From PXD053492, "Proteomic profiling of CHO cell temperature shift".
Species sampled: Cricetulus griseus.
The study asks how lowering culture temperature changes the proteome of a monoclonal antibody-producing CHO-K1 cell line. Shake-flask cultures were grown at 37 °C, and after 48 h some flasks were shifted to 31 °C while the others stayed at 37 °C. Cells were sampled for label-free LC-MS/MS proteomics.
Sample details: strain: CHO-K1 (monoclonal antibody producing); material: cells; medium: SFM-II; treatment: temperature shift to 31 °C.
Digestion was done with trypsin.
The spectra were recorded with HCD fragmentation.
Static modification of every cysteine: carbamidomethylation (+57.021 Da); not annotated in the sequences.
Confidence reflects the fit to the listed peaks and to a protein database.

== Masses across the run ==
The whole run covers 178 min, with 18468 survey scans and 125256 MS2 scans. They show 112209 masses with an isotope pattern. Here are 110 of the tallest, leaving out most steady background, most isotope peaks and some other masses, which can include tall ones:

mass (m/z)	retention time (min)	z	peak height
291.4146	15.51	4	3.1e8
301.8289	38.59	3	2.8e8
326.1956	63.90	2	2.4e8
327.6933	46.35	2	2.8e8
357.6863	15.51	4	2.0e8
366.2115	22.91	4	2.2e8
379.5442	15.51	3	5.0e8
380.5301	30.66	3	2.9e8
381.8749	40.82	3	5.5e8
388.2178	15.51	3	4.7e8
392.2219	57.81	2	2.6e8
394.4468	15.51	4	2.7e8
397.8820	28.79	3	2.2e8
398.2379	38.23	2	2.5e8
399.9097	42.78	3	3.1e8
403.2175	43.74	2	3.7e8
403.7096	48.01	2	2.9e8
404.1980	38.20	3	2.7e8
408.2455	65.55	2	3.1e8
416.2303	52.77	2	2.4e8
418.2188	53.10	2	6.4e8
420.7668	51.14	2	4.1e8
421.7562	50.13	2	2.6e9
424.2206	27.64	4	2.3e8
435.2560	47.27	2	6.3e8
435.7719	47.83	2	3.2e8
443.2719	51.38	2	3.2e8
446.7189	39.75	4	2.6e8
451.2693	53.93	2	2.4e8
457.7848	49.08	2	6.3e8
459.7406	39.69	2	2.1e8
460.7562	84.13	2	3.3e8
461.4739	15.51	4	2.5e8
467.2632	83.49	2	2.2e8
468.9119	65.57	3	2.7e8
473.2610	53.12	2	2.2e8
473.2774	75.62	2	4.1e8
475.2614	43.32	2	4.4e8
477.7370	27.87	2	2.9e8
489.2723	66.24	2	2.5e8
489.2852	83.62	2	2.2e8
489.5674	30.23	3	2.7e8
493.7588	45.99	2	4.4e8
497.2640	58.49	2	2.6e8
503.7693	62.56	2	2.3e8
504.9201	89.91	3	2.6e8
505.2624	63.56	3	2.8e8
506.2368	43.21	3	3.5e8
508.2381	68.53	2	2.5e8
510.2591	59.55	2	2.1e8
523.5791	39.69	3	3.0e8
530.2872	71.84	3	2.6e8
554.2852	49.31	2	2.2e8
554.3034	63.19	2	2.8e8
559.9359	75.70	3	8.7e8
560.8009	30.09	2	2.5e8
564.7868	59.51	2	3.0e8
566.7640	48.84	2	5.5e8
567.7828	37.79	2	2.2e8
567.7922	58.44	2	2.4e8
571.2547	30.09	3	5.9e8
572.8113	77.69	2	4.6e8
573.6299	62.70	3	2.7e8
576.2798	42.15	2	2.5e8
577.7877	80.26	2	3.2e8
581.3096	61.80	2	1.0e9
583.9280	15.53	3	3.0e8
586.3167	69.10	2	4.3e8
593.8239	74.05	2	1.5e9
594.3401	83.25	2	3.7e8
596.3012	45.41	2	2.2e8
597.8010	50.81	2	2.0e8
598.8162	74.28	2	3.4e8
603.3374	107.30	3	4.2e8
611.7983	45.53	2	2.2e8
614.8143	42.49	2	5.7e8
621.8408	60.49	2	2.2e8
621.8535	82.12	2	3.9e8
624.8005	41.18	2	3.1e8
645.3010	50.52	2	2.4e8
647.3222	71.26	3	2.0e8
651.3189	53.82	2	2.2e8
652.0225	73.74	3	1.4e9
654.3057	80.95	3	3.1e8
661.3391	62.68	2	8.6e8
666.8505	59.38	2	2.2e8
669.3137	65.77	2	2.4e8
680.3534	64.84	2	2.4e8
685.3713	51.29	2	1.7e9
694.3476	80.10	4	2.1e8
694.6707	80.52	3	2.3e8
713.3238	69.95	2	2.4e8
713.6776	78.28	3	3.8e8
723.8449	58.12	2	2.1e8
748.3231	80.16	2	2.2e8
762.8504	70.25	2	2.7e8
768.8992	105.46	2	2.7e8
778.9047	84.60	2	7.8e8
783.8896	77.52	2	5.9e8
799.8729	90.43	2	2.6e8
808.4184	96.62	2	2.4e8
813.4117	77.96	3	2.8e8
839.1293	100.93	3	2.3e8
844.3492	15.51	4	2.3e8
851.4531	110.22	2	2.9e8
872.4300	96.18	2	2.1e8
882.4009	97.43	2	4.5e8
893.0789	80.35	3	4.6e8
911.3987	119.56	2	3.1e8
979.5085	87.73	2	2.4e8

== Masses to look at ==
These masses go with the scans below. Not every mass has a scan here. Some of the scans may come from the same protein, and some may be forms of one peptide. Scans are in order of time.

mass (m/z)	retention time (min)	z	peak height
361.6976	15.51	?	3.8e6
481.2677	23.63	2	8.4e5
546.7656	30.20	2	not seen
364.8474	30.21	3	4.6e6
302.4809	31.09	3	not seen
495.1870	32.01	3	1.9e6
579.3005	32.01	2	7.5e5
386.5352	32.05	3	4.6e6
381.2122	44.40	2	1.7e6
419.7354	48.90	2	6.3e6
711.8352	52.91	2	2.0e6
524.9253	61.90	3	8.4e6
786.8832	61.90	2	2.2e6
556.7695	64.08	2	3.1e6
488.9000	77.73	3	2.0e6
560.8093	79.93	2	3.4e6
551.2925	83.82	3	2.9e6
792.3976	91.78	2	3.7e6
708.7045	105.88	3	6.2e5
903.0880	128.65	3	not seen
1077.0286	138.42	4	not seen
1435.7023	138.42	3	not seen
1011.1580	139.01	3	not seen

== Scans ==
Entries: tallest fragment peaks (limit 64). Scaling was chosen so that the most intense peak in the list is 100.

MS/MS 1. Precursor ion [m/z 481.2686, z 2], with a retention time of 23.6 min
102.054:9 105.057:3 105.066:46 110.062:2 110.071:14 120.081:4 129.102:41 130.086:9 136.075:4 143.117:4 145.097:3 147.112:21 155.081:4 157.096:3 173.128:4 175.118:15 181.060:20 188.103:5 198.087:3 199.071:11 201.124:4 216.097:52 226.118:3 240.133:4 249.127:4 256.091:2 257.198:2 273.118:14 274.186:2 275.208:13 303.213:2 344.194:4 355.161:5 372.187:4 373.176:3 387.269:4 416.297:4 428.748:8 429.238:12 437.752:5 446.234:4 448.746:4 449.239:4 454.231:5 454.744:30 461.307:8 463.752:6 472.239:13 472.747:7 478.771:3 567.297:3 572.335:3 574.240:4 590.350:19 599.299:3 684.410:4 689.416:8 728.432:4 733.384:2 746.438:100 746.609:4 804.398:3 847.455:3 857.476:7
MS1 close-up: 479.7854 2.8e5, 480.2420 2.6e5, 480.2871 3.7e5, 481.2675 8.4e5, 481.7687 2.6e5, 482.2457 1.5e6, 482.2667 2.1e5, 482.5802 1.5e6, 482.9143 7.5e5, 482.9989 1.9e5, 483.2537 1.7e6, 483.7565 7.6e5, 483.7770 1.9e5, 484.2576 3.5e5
Peak assignments: imm. E = 102.054; y1-H2O = 129.102; y1-NH3 = 130.086; y1 = 147.112; internal GV = 157.096; a2 = 188.103; b2-H2O = 198.087; b2-NH3 = 199.071; b2 = 216.097; b3-NH3 = 256.091; y2-H2O = 257.198; b3 = 273.118; y2 = 275.208; a4 = 344.194; b4-NH3 = 355.161; b4 = 372.187; y8-H2O 2+ = 428.748; y8-NH3 2+ = 429.238; y8 2+ = 437.752; y4 = 461.307; y5-H2O = 572.335; y5 = 590.350; y6 = 689.416; y7-H2O = 728.432; y7 = 746.438; y8-NH3 = 857.476
Potential peptides:
1. SQGVESVKK [confident, 99%]
From: Mitochondrial import inner membrane translocase subunit TIM44 (Timm44, A0A9J7FYF5)

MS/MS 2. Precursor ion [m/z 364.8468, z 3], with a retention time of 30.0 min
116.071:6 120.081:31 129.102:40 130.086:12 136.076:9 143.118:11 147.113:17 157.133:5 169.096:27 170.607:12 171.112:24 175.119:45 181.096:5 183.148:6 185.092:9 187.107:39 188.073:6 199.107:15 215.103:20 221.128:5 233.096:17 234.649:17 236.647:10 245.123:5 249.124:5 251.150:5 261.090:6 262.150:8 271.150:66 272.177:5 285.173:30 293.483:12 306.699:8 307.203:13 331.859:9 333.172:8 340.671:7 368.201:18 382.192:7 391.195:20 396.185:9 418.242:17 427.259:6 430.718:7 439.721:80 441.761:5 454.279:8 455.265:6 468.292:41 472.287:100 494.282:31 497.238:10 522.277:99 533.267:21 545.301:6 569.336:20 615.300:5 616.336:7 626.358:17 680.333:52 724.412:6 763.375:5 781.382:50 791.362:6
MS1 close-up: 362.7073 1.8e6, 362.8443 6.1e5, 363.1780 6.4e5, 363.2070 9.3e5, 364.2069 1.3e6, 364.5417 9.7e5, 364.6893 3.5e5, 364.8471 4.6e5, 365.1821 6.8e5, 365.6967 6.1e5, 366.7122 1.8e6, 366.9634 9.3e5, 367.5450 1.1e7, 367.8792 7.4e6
Peak assignments: imm. F = 120.081; y1 = 175.119; a2 = 187.107; b2 = 215.103; y7 3+ = 293.483; y5 2+ = 340.671; y6-H2O 2+ = 382.192; y6 2+ = 391.195; y3 = 418.242; y7-H2O 2+ = 430.718; y7 2+ = 439.721; y8 2+ = 497.238; y4 = 533.267; y5 = 680.333; y6-H2O = 763.375; y6 = 781.382
Potential peptides:
1. VDPTFDKDR [confident, 99%]
From: Mitochondrial import inner membrane translocase subunit TIM44 (Timm44, A0A9J7FYF5)
Another precursor seems to contribute: RGGPPGPPISR/3 at m/z 364.21, with y2 = 262.150; b3 = 271.150; b4 = 368.201; y4 = 472.287; b6 = 522.277; y5 = 569.336; y6 = 626.358

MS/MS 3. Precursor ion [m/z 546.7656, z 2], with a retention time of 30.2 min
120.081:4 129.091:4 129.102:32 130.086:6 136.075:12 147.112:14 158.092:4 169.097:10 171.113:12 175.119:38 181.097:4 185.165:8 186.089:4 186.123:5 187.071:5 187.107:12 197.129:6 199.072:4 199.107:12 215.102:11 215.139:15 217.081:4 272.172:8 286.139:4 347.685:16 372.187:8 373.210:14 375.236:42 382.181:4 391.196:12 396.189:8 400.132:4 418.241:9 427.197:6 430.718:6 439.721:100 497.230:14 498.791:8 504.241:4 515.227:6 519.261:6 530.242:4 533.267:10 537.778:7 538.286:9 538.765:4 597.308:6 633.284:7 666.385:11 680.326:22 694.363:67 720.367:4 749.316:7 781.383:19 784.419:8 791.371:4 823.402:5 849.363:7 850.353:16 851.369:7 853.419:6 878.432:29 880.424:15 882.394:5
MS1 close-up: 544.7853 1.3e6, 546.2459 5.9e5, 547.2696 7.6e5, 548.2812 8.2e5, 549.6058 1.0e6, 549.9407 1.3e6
Same neutral mass as scan 2, at another charge and at about the same time. Shared peaks include scan 2's y1, y3, y4, y5, y6, y6 2+, y7 2+ and y8 2+.
Peak assignments: imm. F = 120.081; y1-NH3 = 158.092; y1 = 175.119; a2 = 187.107; b2 = 215.102; y6 2+ = 391.196; y3 = 418.241; y7-H2O 2+ = 430.718; y7 2+ = 439.721; y8 2+ = 497.230; y4 = 533.267; y5 = 680.326; y6 = 781.383; y7 = 878.432
Potential peptides:
1. VDPTFDKDR [confident, 99%]
From: Mitochondrial import inner membrane translocase subunit TIM44 (Timm44, A0A9J7FYF5)

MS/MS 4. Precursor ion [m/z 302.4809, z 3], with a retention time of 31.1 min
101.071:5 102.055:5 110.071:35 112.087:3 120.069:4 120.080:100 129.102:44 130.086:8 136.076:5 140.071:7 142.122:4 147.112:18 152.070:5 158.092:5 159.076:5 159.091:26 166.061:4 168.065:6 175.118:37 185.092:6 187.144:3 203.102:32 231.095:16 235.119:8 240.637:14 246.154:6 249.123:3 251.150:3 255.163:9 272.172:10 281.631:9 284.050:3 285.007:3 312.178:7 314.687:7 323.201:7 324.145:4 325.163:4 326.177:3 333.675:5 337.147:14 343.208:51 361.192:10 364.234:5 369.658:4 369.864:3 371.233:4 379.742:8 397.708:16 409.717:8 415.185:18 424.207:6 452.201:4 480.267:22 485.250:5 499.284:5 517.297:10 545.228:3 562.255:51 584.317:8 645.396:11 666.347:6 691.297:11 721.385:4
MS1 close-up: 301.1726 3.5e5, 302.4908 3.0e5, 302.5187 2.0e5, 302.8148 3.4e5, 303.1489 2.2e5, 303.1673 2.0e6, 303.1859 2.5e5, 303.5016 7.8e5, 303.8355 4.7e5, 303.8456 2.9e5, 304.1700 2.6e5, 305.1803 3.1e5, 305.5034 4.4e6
Peak assignments: nothing assigned
Potential peptides: unassigned

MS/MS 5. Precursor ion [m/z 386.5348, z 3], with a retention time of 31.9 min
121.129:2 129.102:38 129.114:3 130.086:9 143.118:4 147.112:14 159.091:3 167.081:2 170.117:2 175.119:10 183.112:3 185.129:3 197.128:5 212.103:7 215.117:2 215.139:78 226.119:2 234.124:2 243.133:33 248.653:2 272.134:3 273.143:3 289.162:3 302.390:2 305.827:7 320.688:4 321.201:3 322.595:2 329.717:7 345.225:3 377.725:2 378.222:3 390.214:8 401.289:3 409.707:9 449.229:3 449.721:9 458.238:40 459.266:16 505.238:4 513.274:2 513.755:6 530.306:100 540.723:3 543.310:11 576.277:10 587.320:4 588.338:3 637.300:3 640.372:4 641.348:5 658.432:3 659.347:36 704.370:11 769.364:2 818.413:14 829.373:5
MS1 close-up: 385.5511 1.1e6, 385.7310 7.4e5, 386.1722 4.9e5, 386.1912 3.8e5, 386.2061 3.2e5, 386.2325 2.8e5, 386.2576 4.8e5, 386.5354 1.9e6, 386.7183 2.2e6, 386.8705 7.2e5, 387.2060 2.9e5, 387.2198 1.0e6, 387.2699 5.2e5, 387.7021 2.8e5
Peak assignments: y1-H2O = 129.102; y1-NH3 = 130.086; y1 = 147.112; imm. W = 159.091; internal PN = 212.103; a2 = 215.139; b2 = 243.133; y8 3+ = 305.827; y3 = 390.214; y7 2+ = 409.707; y8-H2O 2+ = 449.229; y8-NH3 2+ = 449.721; y8 2+ = 458.238; y4 = 505.238; y9-H2O 2+ = 513.755; y5 = 576.277; y6 = 704.370; y7 = 818.413
Potential peptides:
1. LEPNKADGWK [confident, 99%]
From: ADP-ribosylhydrolase ARH1 (Adprh, A0A3L7HTA8)

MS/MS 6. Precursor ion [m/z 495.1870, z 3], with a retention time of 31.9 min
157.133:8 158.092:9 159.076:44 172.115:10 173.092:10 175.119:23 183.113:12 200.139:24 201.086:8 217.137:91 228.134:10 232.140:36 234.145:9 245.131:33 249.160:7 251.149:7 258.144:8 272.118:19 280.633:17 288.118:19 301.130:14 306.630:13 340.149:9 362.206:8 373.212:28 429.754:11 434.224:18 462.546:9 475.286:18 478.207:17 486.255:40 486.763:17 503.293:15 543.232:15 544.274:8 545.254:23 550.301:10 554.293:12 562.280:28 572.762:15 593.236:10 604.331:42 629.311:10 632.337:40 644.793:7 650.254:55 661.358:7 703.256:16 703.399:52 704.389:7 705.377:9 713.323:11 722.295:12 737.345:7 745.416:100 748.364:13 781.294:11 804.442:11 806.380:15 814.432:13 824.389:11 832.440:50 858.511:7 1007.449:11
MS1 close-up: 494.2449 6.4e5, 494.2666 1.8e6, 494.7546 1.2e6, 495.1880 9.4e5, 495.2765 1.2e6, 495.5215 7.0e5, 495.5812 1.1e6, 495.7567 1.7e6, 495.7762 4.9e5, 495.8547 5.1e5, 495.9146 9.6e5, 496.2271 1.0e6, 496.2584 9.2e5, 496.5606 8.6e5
Peak assignments: y1-NH3 = 158.092; y1 = 175.119; y2 = 232.140; b4 2+ = 272.118; y5-H2O 2+ = 288.118; b2 = 301.130; y4 = 478.207; b4 = 543.232; y5 = 593.236; y6 = 650.254; b5 = 703.256; y7 = 781.294
Potential peptides:
1. HYQNCMGDMDGR [confident, 99%]
From: ADP-ribosylhydrolase ARH1 (Adprh, A0A3L7HTA8)
Another precursor seems to contribute: SAEVELQSK/2 at m/z 495.75, with b2 = 159.076; y2 = 234.145; y3 = 362.206; y4 = 475.286; y5 = 604.331; b6 = 629.311; y6 = 703.399; y7 = 832.440

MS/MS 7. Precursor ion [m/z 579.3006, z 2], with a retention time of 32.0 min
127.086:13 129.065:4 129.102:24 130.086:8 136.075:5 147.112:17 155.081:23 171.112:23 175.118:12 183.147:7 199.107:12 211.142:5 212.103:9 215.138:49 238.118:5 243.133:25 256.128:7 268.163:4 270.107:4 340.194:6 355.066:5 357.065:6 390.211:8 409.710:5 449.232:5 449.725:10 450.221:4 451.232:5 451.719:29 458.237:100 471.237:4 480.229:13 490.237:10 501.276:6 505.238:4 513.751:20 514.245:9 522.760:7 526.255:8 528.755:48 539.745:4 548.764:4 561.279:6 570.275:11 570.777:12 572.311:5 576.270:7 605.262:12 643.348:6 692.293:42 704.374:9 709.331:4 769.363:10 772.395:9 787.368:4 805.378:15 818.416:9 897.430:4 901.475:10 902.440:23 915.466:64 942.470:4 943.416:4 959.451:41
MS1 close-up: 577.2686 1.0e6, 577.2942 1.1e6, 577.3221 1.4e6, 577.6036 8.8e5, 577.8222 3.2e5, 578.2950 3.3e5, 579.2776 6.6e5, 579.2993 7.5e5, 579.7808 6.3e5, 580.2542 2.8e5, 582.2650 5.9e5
Same neutral mass as scan 5, at another charge and at about the same time. Shared peaks include scan 5's y1, y3, y4, y5, y6, y7, y7 2+ and y8 2+.
Peak assignments: y1-H2O = 129.102; y1-NH3 = 130.086; y1 = 147.112; internal PN = 212.103; a2 = 215.138; b2 = 243.133; internal PNK = 340.194; y3 = 390.211; y7 2+ = 409.710; y8-H2O 2+ = 449.232; y8-NH3 2+ = 449.725; y8 2+ = 458.237; y4 = 505.238; y9-H2O 2+ = 513.751; y9-NH3 2+ = 514.245; y9 2+ = 522.760; precursor-NH3 2+ = 570.777; y5 = 576.270; y6 = 704.374; y7 = 818.416; y8 = 915.466
Potential peptides:
1. LEPNKADGWK [confident, 99%]
From: ADP-ribosylhydrolase ARH1 (Adprh, A0A3L7HTA8)
Another precursor seems to contribute: TPGPLSDNNSR/2 at m/z 579.28, with y1 = 175.118; b2 = 199.107; b3 = 256.128; y4 = 490.237; y5 = 605.262; y6 = 692.293; y7 = 805.378; y9 = 959.451

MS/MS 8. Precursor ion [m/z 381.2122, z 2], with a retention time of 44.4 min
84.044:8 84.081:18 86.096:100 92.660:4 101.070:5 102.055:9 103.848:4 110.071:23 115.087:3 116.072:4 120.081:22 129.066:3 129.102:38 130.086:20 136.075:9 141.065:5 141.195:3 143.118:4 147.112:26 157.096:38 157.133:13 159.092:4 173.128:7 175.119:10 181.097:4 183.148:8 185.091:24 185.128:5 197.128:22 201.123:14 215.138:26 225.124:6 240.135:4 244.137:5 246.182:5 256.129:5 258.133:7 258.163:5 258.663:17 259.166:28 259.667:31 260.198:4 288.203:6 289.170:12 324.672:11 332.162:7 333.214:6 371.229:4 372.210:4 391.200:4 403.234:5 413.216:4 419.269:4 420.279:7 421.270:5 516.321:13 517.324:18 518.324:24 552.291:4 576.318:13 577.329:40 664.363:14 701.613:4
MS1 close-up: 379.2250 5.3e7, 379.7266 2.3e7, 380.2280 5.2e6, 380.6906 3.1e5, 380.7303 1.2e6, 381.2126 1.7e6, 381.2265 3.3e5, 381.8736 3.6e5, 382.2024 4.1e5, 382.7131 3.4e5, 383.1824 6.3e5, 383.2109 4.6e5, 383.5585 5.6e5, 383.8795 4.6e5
Peak assignments: imm. K-NH3 = 84.081; imm. F = 120.081; y1-H2O = 129.102; y1-NH3 = 130.086; y1 = 147.112; a2 = 157.096; b2 = 185.091; y2 = 246.182; y5 2+ = 289.170; internal SPF = 332.162; y3 = 333.214; precursor-H2O 2+ = 372.210; y5 = 577.329; y6 = 664.363
Potential peptides:
1. PSPFSVK [confident, 98%]
From: Transmembrane protein 18 (Tmem18, G3HBH6)

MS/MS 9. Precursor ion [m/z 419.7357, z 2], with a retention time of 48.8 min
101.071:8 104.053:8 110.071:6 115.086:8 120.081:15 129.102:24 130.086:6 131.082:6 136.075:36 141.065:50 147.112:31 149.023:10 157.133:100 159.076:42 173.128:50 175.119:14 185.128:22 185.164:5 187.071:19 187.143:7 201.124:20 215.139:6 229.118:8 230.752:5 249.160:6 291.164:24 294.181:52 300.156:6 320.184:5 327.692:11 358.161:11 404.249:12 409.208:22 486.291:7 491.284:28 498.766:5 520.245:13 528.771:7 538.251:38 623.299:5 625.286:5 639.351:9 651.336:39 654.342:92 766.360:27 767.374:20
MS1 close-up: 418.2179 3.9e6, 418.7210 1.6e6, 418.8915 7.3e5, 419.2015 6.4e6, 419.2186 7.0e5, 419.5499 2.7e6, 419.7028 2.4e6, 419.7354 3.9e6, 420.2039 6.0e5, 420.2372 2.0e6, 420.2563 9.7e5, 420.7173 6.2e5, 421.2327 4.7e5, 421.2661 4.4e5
Peak assignments: y1-H2O = 129.102; y1-NH3 = 130.086; imm. Y = 136.075; y1 = 147.112; a2 = 157.133; b2 = 185.128; y3 = 291.164; y4 = 404.249; y5 = 491.284; y6 = 654.342
Potential peptides:
1. ALYSLGSK [confident, 99%]
From: ADP-ribosylhydrolase ARH1 (Adprh, A0A3L7HTA8)

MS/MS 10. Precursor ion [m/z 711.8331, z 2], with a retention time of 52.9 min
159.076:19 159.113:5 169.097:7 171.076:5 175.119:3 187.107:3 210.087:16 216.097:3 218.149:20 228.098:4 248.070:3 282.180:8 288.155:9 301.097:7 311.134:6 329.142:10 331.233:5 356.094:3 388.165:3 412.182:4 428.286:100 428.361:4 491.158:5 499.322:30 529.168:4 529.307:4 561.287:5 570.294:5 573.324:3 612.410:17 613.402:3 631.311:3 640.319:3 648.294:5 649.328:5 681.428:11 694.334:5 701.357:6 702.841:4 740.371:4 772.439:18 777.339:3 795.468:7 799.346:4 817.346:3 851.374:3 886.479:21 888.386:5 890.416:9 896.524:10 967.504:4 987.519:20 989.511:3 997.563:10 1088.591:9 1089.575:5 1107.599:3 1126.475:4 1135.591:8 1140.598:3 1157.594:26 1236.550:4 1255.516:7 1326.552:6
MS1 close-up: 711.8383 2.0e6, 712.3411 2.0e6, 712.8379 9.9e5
Peak assignments: a2 = 159.113; b2-H2O = 169.097; y1 = 175.119; b2 = 187.107; y5 = 648.294; y6 = 777.339; y7 = 890.416; y10 = 1236.550
Potential peptides:
1. SVSCVLEESEQR [probable, 90%]
From: Poly [ADP-ribose] polymerase (Parp14, A0A9J7FTT6)

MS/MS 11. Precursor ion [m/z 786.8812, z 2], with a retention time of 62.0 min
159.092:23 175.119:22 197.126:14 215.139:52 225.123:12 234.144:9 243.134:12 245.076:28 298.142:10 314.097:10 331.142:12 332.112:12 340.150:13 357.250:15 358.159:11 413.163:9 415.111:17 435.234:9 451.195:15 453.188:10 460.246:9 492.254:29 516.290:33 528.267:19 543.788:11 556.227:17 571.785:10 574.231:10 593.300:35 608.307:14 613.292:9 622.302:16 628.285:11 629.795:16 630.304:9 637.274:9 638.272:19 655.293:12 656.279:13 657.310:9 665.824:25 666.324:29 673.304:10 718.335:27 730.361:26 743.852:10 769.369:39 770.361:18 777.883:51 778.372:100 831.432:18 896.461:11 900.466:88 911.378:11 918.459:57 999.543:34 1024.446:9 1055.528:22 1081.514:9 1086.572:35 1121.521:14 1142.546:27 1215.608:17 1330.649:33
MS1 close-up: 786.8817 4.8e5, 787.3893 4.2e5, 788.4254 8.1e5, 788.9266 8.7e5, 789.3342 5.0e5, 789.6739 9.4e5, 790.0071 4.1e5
Peak assignments: y1 = 175.119; a2 = 215.139; b2-H2O = 225.123; b2 = 243.134; internal DE = 245.076; b3-H2O = 340.150; b3 = 358.159; y3 = 435.234; y4 = 492.254; y10 2+ = 543.788; b5-H2O = 556.227; b5 = 574.231; y5 = 593.300; y11 2+ = 608.307; b6-H2O = 655.293; y12-NH3 2+ = 657.310; y12 2+ = 665.824; y12 2+ 13C = 666.324; b6 = 673.304; y6 = 730.361; y7-H2O = 769.369; y7-NH3 = 770.361; precursor-H2O 2+ = 777.883; precursor-NH3 2+ = 778.372; y8 = 900.466; y9 = 999.543; b10 = 1081.514; y10 = 1086.572; y11 = 1215.608; y12 = 1330.649
Potential peptides:
1. EIDESVLGHTGPYR [confident, 99%]
From: Mitochondrial import inner membrane translocase subunit TIM44 (Timm44, A0A9J7FYF5)

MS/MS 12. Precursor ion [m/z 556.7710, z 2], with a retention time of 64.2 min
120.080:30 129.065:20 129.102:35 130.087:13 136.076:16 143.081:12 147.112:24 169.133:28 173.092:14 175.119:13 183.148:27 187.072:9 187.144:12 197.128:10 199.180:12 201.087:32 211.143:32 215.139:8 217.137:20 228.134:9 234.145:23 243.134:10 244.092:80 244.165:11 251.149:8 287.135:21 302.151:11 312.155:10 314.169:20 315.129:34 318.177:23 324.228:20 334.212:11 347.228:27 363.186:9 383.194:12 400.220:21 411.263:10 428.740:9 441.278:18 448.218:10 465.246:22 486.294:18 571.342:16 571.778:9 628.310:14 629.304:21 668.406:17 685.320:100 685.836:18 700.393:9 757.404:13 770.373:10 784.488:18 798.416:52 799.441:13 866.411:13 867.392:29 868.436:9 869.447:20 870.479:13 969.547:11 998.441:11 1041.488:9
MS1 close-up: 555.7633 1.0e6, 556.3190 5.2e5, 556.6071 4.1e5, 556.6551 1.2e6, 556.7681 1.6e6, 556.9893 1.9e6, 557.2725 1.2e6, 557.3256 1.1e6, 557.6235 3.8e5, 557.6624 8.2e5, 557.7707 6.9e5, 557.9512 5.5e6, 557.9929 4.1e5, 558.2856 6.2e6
Peak assignments: imm. F = 120.080; b2 = 129.065; y1-H2O = 129.102; y1-NH3 = 130.087; imm. Y = 136.076; y1 = 147.112; b3 = 244.092; a4 = 287.135; b4 = 315.129; y3 = 318.177; y4-NH3 = 448.218; y4 = 465.246; y5 = 628.310; y6 = 685.320; y7 = 798.416; y8 = 869.447; y10 = 1041.488
Potential peptides:
1. AGDALGYFNGK [confident, 99%]
From: ADP-ribosylhydrolase ARH1 (Adprh, A0A3L7HTA8)

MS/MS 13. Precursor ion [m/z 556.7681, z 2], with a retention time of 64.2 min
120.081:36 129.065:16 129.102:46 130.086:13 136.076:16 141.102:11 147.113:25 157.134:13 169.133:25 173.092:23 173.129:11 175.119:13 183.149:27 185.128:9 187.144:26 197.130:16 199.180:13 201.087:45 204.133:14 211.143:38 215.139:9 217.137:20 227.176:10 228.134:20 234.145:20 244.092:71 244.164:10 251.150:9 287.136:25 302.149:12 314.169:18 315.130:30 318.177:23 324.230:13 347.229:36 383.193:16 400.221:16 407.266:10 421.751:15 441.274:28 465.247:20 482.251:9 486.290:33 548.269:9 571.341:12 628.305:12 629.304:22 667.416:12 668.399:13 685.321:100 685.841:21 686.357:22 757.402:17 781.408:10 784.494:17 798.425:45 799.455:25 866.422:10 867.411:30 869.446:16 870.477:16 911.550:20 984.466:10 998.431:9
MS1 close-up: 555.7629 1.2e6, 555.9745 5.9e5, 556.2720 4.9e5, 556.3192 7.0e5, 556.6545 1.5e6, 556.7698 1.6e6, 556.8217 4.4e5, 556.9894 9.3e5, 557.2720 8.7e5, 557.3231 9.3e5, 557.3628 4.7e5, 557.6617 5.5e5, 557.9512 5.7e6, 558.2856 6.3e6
The same precursor as scan 12 and at about the same time. Shared peaks include that scan's b4, y1, y3, y4, y5, y6, y7 and y8.
Peak assignments: imm. F = 120.081; b2 = 129.065; y1-H2O = 129.102; y1-NH3 = 130.086; imm. Y = 136.076; y1 = 147.113; y2 = 204.133; b3 = 244.092; a4 = 287.136; b4 = 315.130; y3 = 318.177; y4 = 465.247; precursor-NH3 2+ = 548.269; y5 = 628.305; y6 = 685.321; y7 = 798.425; y8 = 869.446; y9 = 984.466
Potential peptides:
1. AGDALGYFNGK [confident, 99%]
From: ADP-ribosylhydrolase ARH1 (Adprh, A0A3L7HTA8)

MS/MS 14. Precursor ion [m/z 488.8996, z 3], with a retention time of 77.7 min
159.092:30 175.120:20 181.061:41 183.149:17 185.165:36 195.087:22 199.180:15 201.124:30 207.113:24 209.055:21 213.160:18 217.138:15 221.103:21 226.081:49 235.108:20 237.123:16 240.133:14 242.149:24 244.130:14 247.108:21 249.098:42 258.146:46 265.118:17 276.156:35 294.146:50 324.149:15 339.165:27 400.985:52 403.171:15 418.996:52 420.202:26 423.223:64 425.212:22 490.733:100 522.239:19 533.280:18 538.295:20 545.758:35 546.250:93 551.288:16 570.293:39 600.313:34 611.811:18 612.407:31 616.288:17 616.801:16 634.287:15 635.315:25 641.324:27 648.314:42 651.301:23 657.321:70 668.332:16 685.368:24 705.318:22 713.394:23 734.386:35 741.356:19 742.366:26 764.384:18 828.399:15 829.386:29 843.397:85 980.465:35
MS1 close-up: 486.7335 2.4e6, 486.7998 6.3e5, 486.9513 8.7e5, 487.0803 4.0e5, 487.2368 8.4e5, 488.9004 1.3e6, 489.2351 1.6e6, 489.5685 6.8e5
Peak assignments: imm. W = 159.092; b2-H2O = 226.081; y2-H2O = 258.146; y2 = 276.156; b3-H2O = 339.165; y3 = 423.223; y7 2+ = 490.733; y8-H2O 2+ = 545.758; y8-NH3 2+ = 546.250; y4 = 570.293; y5 = 657.321; y10 2+ = 668.332; y6 = 843.397; y7 = 980.465
Potential peptides:
1. ENLQHWSFFEK [confident, 99%]
From: ADP-ribosylhydrolase ARH1 (Adprh, A0A3L7HTA8)

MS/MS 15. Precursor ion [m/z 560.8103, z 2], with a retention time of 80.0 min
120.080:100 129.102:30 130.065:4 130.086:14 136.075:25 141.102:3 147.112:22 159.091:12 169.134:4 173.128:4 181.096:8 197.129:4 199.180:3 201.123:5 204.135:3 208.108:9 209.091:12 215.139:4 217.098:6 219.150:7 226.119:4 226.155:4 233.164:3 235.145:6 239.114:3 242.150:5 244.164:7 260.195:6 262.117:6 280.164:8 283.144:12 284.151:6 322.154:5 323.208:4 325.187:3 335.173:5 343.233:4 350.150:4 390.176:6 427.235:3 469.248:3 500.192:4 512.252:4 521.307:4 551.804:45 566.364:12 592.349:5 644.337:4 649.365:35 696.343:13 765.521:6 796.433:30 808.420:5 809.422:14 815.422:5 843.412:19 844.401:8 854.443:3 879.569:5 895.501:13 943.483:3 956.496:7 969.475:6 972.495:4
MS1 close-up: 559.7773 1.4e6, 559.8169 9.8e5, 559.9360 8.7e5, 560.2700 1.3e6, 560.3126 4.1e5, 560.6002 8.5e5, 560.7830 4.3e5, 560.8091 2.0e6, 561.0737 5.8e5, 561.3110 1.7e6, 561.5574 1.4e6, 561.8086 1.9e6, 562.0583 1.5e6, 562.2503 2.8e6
Peak assignments: imm. F = 120.080; y1-H2O = 129.102; y1-NH3 = 130.086; y1 = 147.112; internal PV-CO = 169.134; internal PV = 197.129; b2-H2O = 208.108; b2-NH3 = 209.091; b2 = 226.119; y2 = 260.195; internal NF = 262.117; b3 = 325.187; internal FGAN = 390.176; b5-NH3 = 512.252; y4 = 521.307; precursor-H2O 2+ = 551.804; y5 = 592.349; y6 = 649.365; b7-H2O = 696.343; y7 = 796.433; b8-H2O = 843.412; b8-NH3 = 844.401; y8 = 895.501; b9-H2O = 956.496
Potential peptides:
1. QPVFGANFIK [confident, 99%]
From: WW domain-binding protein 2 (Wbp2, G3HTV2)

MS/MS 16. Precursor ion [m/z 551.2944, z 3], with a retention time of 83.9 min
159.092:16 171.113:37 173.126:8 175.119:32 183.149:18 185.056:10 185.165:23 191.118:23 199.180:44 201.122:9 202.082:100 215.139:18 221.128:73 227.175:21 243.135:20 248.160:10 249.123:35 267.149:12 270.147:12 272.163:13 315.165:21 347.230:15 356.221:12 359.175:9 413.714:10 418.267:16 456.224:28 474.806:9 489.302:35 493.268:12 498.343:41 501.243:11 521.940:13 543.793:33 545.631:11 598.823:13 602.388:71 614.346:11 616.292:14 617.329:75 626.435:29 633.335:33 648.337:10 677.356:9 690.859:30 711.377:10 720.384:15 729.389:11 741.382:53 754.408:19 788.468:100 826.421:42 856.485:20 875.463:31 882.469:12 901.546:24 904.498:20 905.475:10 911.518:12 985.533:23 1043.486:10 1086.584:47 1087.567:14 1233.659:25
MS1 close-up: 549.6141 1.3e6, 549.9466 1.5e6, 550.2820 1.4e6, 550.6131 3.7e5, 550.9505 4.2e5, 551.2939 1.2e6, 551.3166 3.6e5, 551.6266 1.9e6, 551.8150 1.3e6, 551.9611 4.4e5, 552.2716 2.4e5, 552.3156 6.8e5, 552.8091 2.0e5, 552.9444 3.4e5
Peak assignments: b2 = 171.113; y1 = 175.119; b3 = 272.163; y8 2+ = 493.268; y4 = 498.343; y9 2+ = 543.793; y10 2+ = 617.329; y5 = 626.435; y11 2+ = 690.859; y12 2+ = 741.382; y7 = 856.485; y8 = 985.533; y9 = 1086.584; y10 = 1233.659
Potential peptides:
1. AVTFFTEDDKPLLR [confident, 99%]
From: Probable ATP-dependent RNA helicase DDX52 (Ddx52, A0A8C2QLX9)
Another precursor seems to contribute: SNIWLAAVTK/2 at m/z 551.81, with b2 = 202.082; y2 = 248.160; b3 = 315.165; y3 = 347.230; y4 = 418.267; y5 = 489.302; b4 = 501.243; y6 = 602.388; y7 = 788.468; y8 = 901.546

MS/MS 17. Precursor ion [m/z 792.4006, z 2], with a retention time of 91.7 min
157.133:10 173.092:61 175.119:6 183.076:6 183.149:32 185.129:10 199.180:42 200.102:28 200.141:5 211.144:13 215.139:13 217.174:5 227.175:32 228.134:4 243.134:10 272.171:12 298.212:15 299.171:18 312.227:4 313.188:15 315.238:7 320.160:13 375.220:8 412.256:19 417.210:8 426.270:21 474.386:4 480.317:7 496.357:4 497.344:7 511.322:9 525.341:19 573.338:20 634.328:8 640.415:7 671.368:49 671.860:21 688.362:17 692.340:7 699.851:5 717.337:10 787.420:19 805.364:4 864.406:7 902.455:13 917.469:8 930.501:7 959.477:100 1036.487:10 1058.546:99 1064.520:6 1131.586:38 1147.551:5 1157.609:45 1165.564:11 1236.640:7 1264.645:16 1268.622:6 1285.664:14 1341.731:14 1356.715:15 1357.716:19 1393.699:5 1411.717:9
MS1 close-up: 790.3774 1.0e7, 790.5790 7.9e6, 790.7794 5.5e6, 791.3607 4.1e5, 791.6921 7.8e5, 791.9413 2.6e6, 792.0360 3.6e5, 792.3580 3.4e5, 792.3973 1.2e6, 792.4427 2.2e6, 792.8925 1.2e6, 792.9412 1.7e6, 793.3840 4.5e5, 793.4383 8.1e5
Peak assignments: a2 = 157.133; y2 = 173.092; b2 = 185.129; y3 = 320.160; b4-H2O = 417.210; y10 = 1036.487; b10 = 1064.520; y11-H2O = 1131.586; b11-H2O = 1147.551; b11 = 1165.564; a12 = 1236.640; b12 = 1264.645; b13-H2O = 1393.699; b13 = 1411.717
Potential peptides:
1. ALYSLGSKEDTVFGP [probable, 90%]
From: ADP-ribosylhydrolase ARH1 (Adprh, A0A3L7HTA8)
Another precursor seems to contribute: ILAQVVGDVDTSLPR/2 at m/z 791.94, with y1 = 175.119; b2 = 227.175; y2 = 272.171; b3 = 298.212; b4 = 426.270; b5 = 525.341; y5 = 573.338; y6 = 688.362; y8 = 902.455; y9 = 959.477; y10 = 1058.546; y11 = 1157.609; y13 = 1356.715

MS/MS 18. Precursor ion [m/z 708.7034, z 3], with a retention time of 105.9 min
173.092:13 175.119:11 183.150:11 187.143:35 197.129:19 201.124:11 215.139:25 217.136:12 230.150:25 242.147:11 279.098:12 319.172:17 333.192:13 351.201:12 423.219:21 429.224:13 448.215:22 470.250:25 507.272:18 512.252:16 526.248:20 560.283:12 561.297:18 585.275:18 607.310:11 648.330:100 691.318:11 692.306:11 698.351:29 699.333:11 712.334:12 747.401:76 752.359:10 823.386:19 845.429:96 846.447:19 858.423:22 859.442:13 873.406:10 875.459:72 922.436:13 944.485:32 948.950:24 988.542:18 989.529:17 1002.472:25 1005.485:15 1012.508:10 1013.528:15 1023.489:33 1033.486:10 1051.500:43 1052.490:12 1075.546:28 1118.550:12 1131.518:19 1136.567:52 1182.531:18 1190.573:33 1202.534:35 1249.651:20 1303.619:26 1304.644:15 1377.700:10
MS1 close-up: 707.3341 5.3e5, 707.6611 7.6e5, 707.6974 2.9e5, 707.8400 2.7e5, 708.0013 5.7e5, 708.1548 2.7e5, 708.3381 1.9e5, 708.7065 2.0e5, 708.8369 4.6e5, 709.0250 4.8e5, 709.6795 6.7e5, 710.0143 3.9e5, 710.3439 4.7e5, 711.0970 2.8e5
Peak assignments: y1 = 175.119; a2 = 217.136; y3 = 319.172; y8-H2O 2+ = 429.224; y4 = 448.215; b9 2+ = 512.252; b10-NH3 2+ = 560.283; y5 = 561.297; y6 = 648.330; y7 = 747.401; y8-NH3 = 858.423; y8 = 875.459; b8 = 922.436; y9 = 988.542; b9-H2O = 1005.485; b9 = 1023.489; b10-H2O = 1118.550; b10 = 1136.567; b11 = 1249.651; b12 = 1377.700
Potential peptides:
1. FPHPSQLDTLIQVSIESGR [confident, 99%]
From: ADP-ribosylhydrolase ARH1 (Adprh, A0A3L7HTA8)
Another precursor seems to contribute: TKYDVDTLDMVFLDHWK/3 at m/z 709.34, with b2 = 230.150; y2 = 333.192; y3 = 470.250; y4 = 585.275; b5 = 607.310; b7 = 823.386; y6 = 845.429; b10 = 1182.531; y9 = 1190.573

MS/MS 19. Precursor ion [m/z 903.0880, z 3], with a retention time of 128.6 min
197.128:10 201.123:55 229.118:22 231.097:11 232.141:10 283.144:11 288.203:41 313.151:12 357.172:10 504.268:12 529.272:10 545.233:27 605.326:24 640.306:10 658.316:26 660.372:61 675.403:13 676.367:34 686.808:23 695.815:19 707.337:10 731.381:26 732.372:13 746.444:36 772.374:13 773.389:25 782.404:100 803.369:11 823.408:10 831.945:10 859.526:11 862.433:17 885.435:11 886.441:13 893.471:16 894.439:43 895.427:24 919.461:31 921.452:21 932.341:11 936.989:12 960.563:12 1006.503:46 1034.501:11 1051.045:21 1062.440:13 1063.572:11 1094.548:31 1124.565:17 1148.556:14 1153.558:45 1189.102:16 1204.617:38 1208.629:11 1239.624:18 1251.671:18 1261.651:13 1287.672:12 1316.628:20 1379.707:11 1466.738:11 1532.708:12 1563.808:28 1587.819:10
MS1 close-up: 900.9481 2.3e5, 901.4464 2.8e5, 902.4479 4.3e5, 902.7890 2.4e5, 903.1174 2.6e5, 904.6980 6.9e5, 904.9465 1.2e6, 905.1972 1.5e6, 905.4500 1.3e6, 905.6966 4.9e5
Peak assignments: y2 = 288.203; y4 = 504.268; y5 = 605.326; y6 = 676.367; y7 = 862.433; y8 = 919.461; b10-NH3 = 932.341; y9 = 1006.503; b11 = 1062.440; y10 = 1153.558; y11 = 1316.628
Potential peptides:
1. QGSFDGGDQGLLNTYFSGWATTDIR at M+1 [probable, 85%]
2. other [unlikely, 15%]
From: Glycogenin-1 (Gyg1, G3I0U4)

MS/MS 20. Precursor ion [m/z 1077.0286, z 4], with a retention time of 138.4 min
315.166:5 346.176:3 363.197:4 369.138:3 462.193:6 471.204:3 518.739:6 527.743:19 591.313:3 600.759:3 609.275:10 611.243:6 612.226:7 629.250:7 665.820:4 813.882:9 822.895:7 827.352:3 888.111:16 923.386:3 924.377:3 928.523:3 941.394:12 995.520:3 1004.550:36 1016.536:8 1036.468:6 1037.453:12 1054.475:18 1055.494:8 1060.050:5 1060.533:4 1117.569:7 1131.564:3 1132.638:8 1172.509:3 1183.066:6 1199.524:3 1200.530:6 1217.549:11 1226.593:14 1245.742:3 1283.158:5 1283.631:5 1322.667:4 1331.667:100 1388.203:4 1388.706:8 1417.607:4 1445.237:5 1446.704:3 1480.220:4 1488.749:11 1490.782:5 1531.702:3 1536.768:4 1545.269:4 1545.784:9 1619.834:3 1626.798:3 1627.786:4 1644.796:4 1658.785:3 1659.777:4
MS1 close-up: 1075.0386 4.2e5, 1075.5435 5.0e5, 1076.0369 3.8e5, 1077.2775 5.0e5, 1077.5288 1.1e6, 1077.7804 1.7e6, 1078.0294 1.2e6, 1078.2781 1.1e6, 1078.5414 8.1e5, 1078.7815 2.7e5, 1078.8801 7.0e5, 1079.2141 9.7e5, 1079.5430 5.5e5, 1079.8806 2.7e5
Peak assignments: internal ISN = 315.166; y3-NH3 = 346.176; y3 = 363.197; b3 = 369.138; b5 = 612.226; b8 = 924.377; y17 2+ = 995.520; y9 = 1004.550; b9 = 1037.453; y18 2+ = 1060.050; y19 2+ = 1117.569; y10 = 1132.638; b10 = 1200.530; y11 = 1245.742; y14 = 1619.834; b14 = 1627.786
Potential peptides:
1. [Gln->pyro-Glu]-QQEQDPTNLYISNLPLSM[Oxidation]DEQELENMLKPFGQVISTR [likely, 70%]
2. [Gln->pyro-Glu]-QQEQDP[Oxidation]TNLYISNLPLSMDEQELENMLKPFGQVISTR [unlikely, 20%]
3. other [unlikely, 10%]
From: RNA-binding motif, single-stranded-interacting protein 1 isoform X1 (Rbms1, A0A9J7G6P3)

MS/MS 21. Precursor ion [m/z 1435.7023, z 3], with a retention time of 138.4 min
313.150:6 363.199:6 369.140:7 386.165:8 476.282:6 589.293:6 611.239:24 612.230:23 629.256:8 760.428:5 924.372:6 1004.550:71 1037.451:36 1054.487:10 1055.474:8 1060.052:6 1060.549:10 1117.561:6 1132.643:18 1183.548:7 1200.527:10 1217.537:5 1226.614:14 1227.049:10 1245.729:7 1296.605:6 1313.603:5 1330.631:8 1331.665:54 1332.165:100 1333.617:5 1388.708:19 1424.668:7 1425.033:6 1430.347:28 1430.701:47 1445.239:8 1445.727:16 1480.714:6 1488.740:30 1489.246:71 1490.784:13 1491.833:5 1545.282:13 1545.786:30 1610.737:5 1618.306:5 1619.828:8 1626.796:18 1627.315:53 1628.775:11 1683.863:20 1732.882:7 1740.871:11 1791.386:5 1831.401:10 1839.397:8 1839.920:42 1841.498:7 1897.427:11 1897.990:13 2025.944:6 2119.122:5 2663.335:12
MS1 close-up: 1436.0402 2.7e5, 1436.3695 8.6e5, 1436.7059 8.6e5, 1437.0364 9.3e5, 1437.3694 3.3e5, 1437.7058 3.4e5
Peak assignments: internal PTN = 313.150; y3 = 363.199; b3 = 369.140; internal QEQ = 386.165; y4 = 476.282; b5 = 612.230; y7 = 760.428; b8 = 924.372; y9 = 1004.550; b9 = 1037.451; y18 2+ = 1060.052; y18 2+ 13C = 1060.549; y19 2+ = 1117.561; y10 = 1132.643; b10 = 1200.527; y11 = 1245.729; b11 = 1313.603; b14-NH3 = 1610.737
Potential peptides:
1. [Gln->pyro-Glu]-QQEQDPTNLYISNLPLSM[Oxidation]DEQELENMLKPFGQVISTR [probable, 85%]
2. other [unlikely, 15%]
From: RNA-binding motif, single-stranded-interacting protein 1 isoform X1 (Rbms1, A0A9J7G6P3)

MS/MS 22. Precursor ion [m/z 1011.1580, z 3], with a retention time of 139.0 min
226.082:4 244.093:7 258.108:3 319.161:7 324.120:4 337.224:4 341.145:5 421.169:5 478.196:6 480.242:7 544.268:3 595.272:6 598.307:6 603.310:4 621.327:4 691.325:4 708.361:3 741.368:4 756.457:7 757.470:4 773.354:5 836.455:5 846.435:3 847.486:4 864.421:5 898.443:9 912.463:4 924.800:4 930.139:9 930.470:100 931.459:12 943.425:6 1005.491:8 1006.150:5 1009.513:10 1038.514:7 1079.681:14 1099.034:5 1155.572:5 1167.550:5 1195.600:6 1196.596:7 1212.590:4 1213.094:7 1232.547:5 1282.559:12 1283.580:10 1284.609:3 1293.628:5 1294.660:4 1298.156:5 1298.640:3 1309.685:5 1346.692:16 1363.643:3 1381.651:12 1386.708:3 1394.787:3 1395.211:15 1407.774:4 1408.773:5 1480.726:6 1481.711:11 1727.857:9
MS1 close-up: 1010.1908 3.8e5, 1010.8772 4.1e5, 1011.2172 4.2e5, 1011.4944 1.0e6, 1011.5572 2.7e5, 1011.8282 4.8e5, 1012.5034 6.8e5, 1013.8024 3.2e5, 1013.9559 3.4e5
Peak assignments: b2-H2O = 226.082; b2 = 244.093; y3 = 319.161; b3-NH3 = 324.120; b3 = 341.145; b4-NH3 = 421.169; b5-NH3 = 478.196; internal PPGID = 480.242; y5 = 595.272; y12 2+ = 691.325; y6 = 708.361; y7 = 836.455; y25 3+ = 930.139; precursor-NH3 3+ = 1005.491; y9 = 1038.514; y10 = 1167.550; y21 2+ = 1212.590; y21 2+ 13C = 1213.094; y11 = 1282.559; y12-H2O = 1363.643; y12 = 1381.651; y13 = 1480.726
Potential peptides:
1. QDPPGIDLTSVEWLVVDESDKLFEDGK [probable, 90%]
From: Probable ATP-dependent RNA helicase DDX52 (Ddx52, A0A8C2QLX9)

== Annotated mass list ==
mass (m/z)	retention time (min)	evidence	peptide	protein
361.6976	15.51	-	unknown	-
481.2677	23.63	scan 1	SQGVESVKK	Timm44
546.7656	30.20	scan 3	VDPTFDKDR	Timm44
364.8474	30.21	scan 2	VDPTFDKDR	Timm44
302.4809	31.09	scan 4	unknown	-
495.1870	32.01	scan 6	HYQNCMGDMDGR	Adprh
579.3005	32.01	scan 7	LEPNKADGWK	Adprh
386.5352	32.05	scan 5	LEPNKADGWK	Adprh
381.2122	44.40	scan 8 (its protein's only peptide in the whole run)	PSPFSVK	Tmem18 (rests on one peptide)
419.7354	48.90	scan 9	ALYSLGSK	Adprh
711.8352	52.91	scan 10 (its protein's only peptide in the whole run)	SVSCVLEESEQR	Parp14 (rests on one peptide)
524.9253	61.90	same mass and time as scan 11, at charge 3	EIDESVLGHTGPYR	Timm44
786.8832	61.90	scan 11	EIDESVLGHTGPYR	Timm44
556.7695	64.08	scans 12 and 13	AGDALGYFNGK	Adprh
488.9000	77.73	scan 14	ENLQHWSFFEK	Adprh
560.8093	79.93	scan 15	QPVFGANFIK	Wbp2
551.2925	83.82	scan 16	AVTFFTEDDKPLLR	Ddx52
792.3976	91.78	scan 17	ALYSLGSKEDTVFGP	Adprh
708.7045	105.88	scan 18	FPHPSQLDTLIQVSIESGR	Adprh
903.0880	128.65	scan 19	QGSFDGGDQGLLNTYFSGWATTDIR at M+1	Gyg1
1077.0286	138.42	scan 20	[Gln->pyro-Glu]-QQEQDPTNLYISNLPLSM[Oxidation]DEQELENMLKPFGQVISTR (site uncertain)	Rbms1
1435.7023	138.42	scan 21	[Gln->pyro-Glu]-QQEQDPTNLYISNLPLSM[Oxidation]DEQELENMLKPFGQVISTR	Rbms1
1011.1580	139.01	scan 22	QDPPGIDLTSVEWLVVDESDKLFEDGK	Ddx52

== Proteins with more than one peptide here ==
- Scans 1, 2, 3 and 11: 3 peptides of Mitochondrial import inner membrane translocase subunit TIM44 (Timm44, A0A9J7FYF5). These scans cover residues 180-202 and 306-314 of its 452 residues.
- Scans 5, 6, 7, 9, 12, 13, 14, 17 and 18: 7 peptides of ADP-ribosylhydrolase ARH1 (Adprh, A0A3L7HTA8). These scans cover residues 18-28, 91-102, 115-124, 147-165, 220-230 and 348-362 of its 362 residues.
- Scans 16 and 22: 2 peptides of Probable ATP-dependent RNA helicase DDX52 (Ddx52, A0A8C2QLX9). These scans cover residues 304-330 and 514-527 of its 599 residues.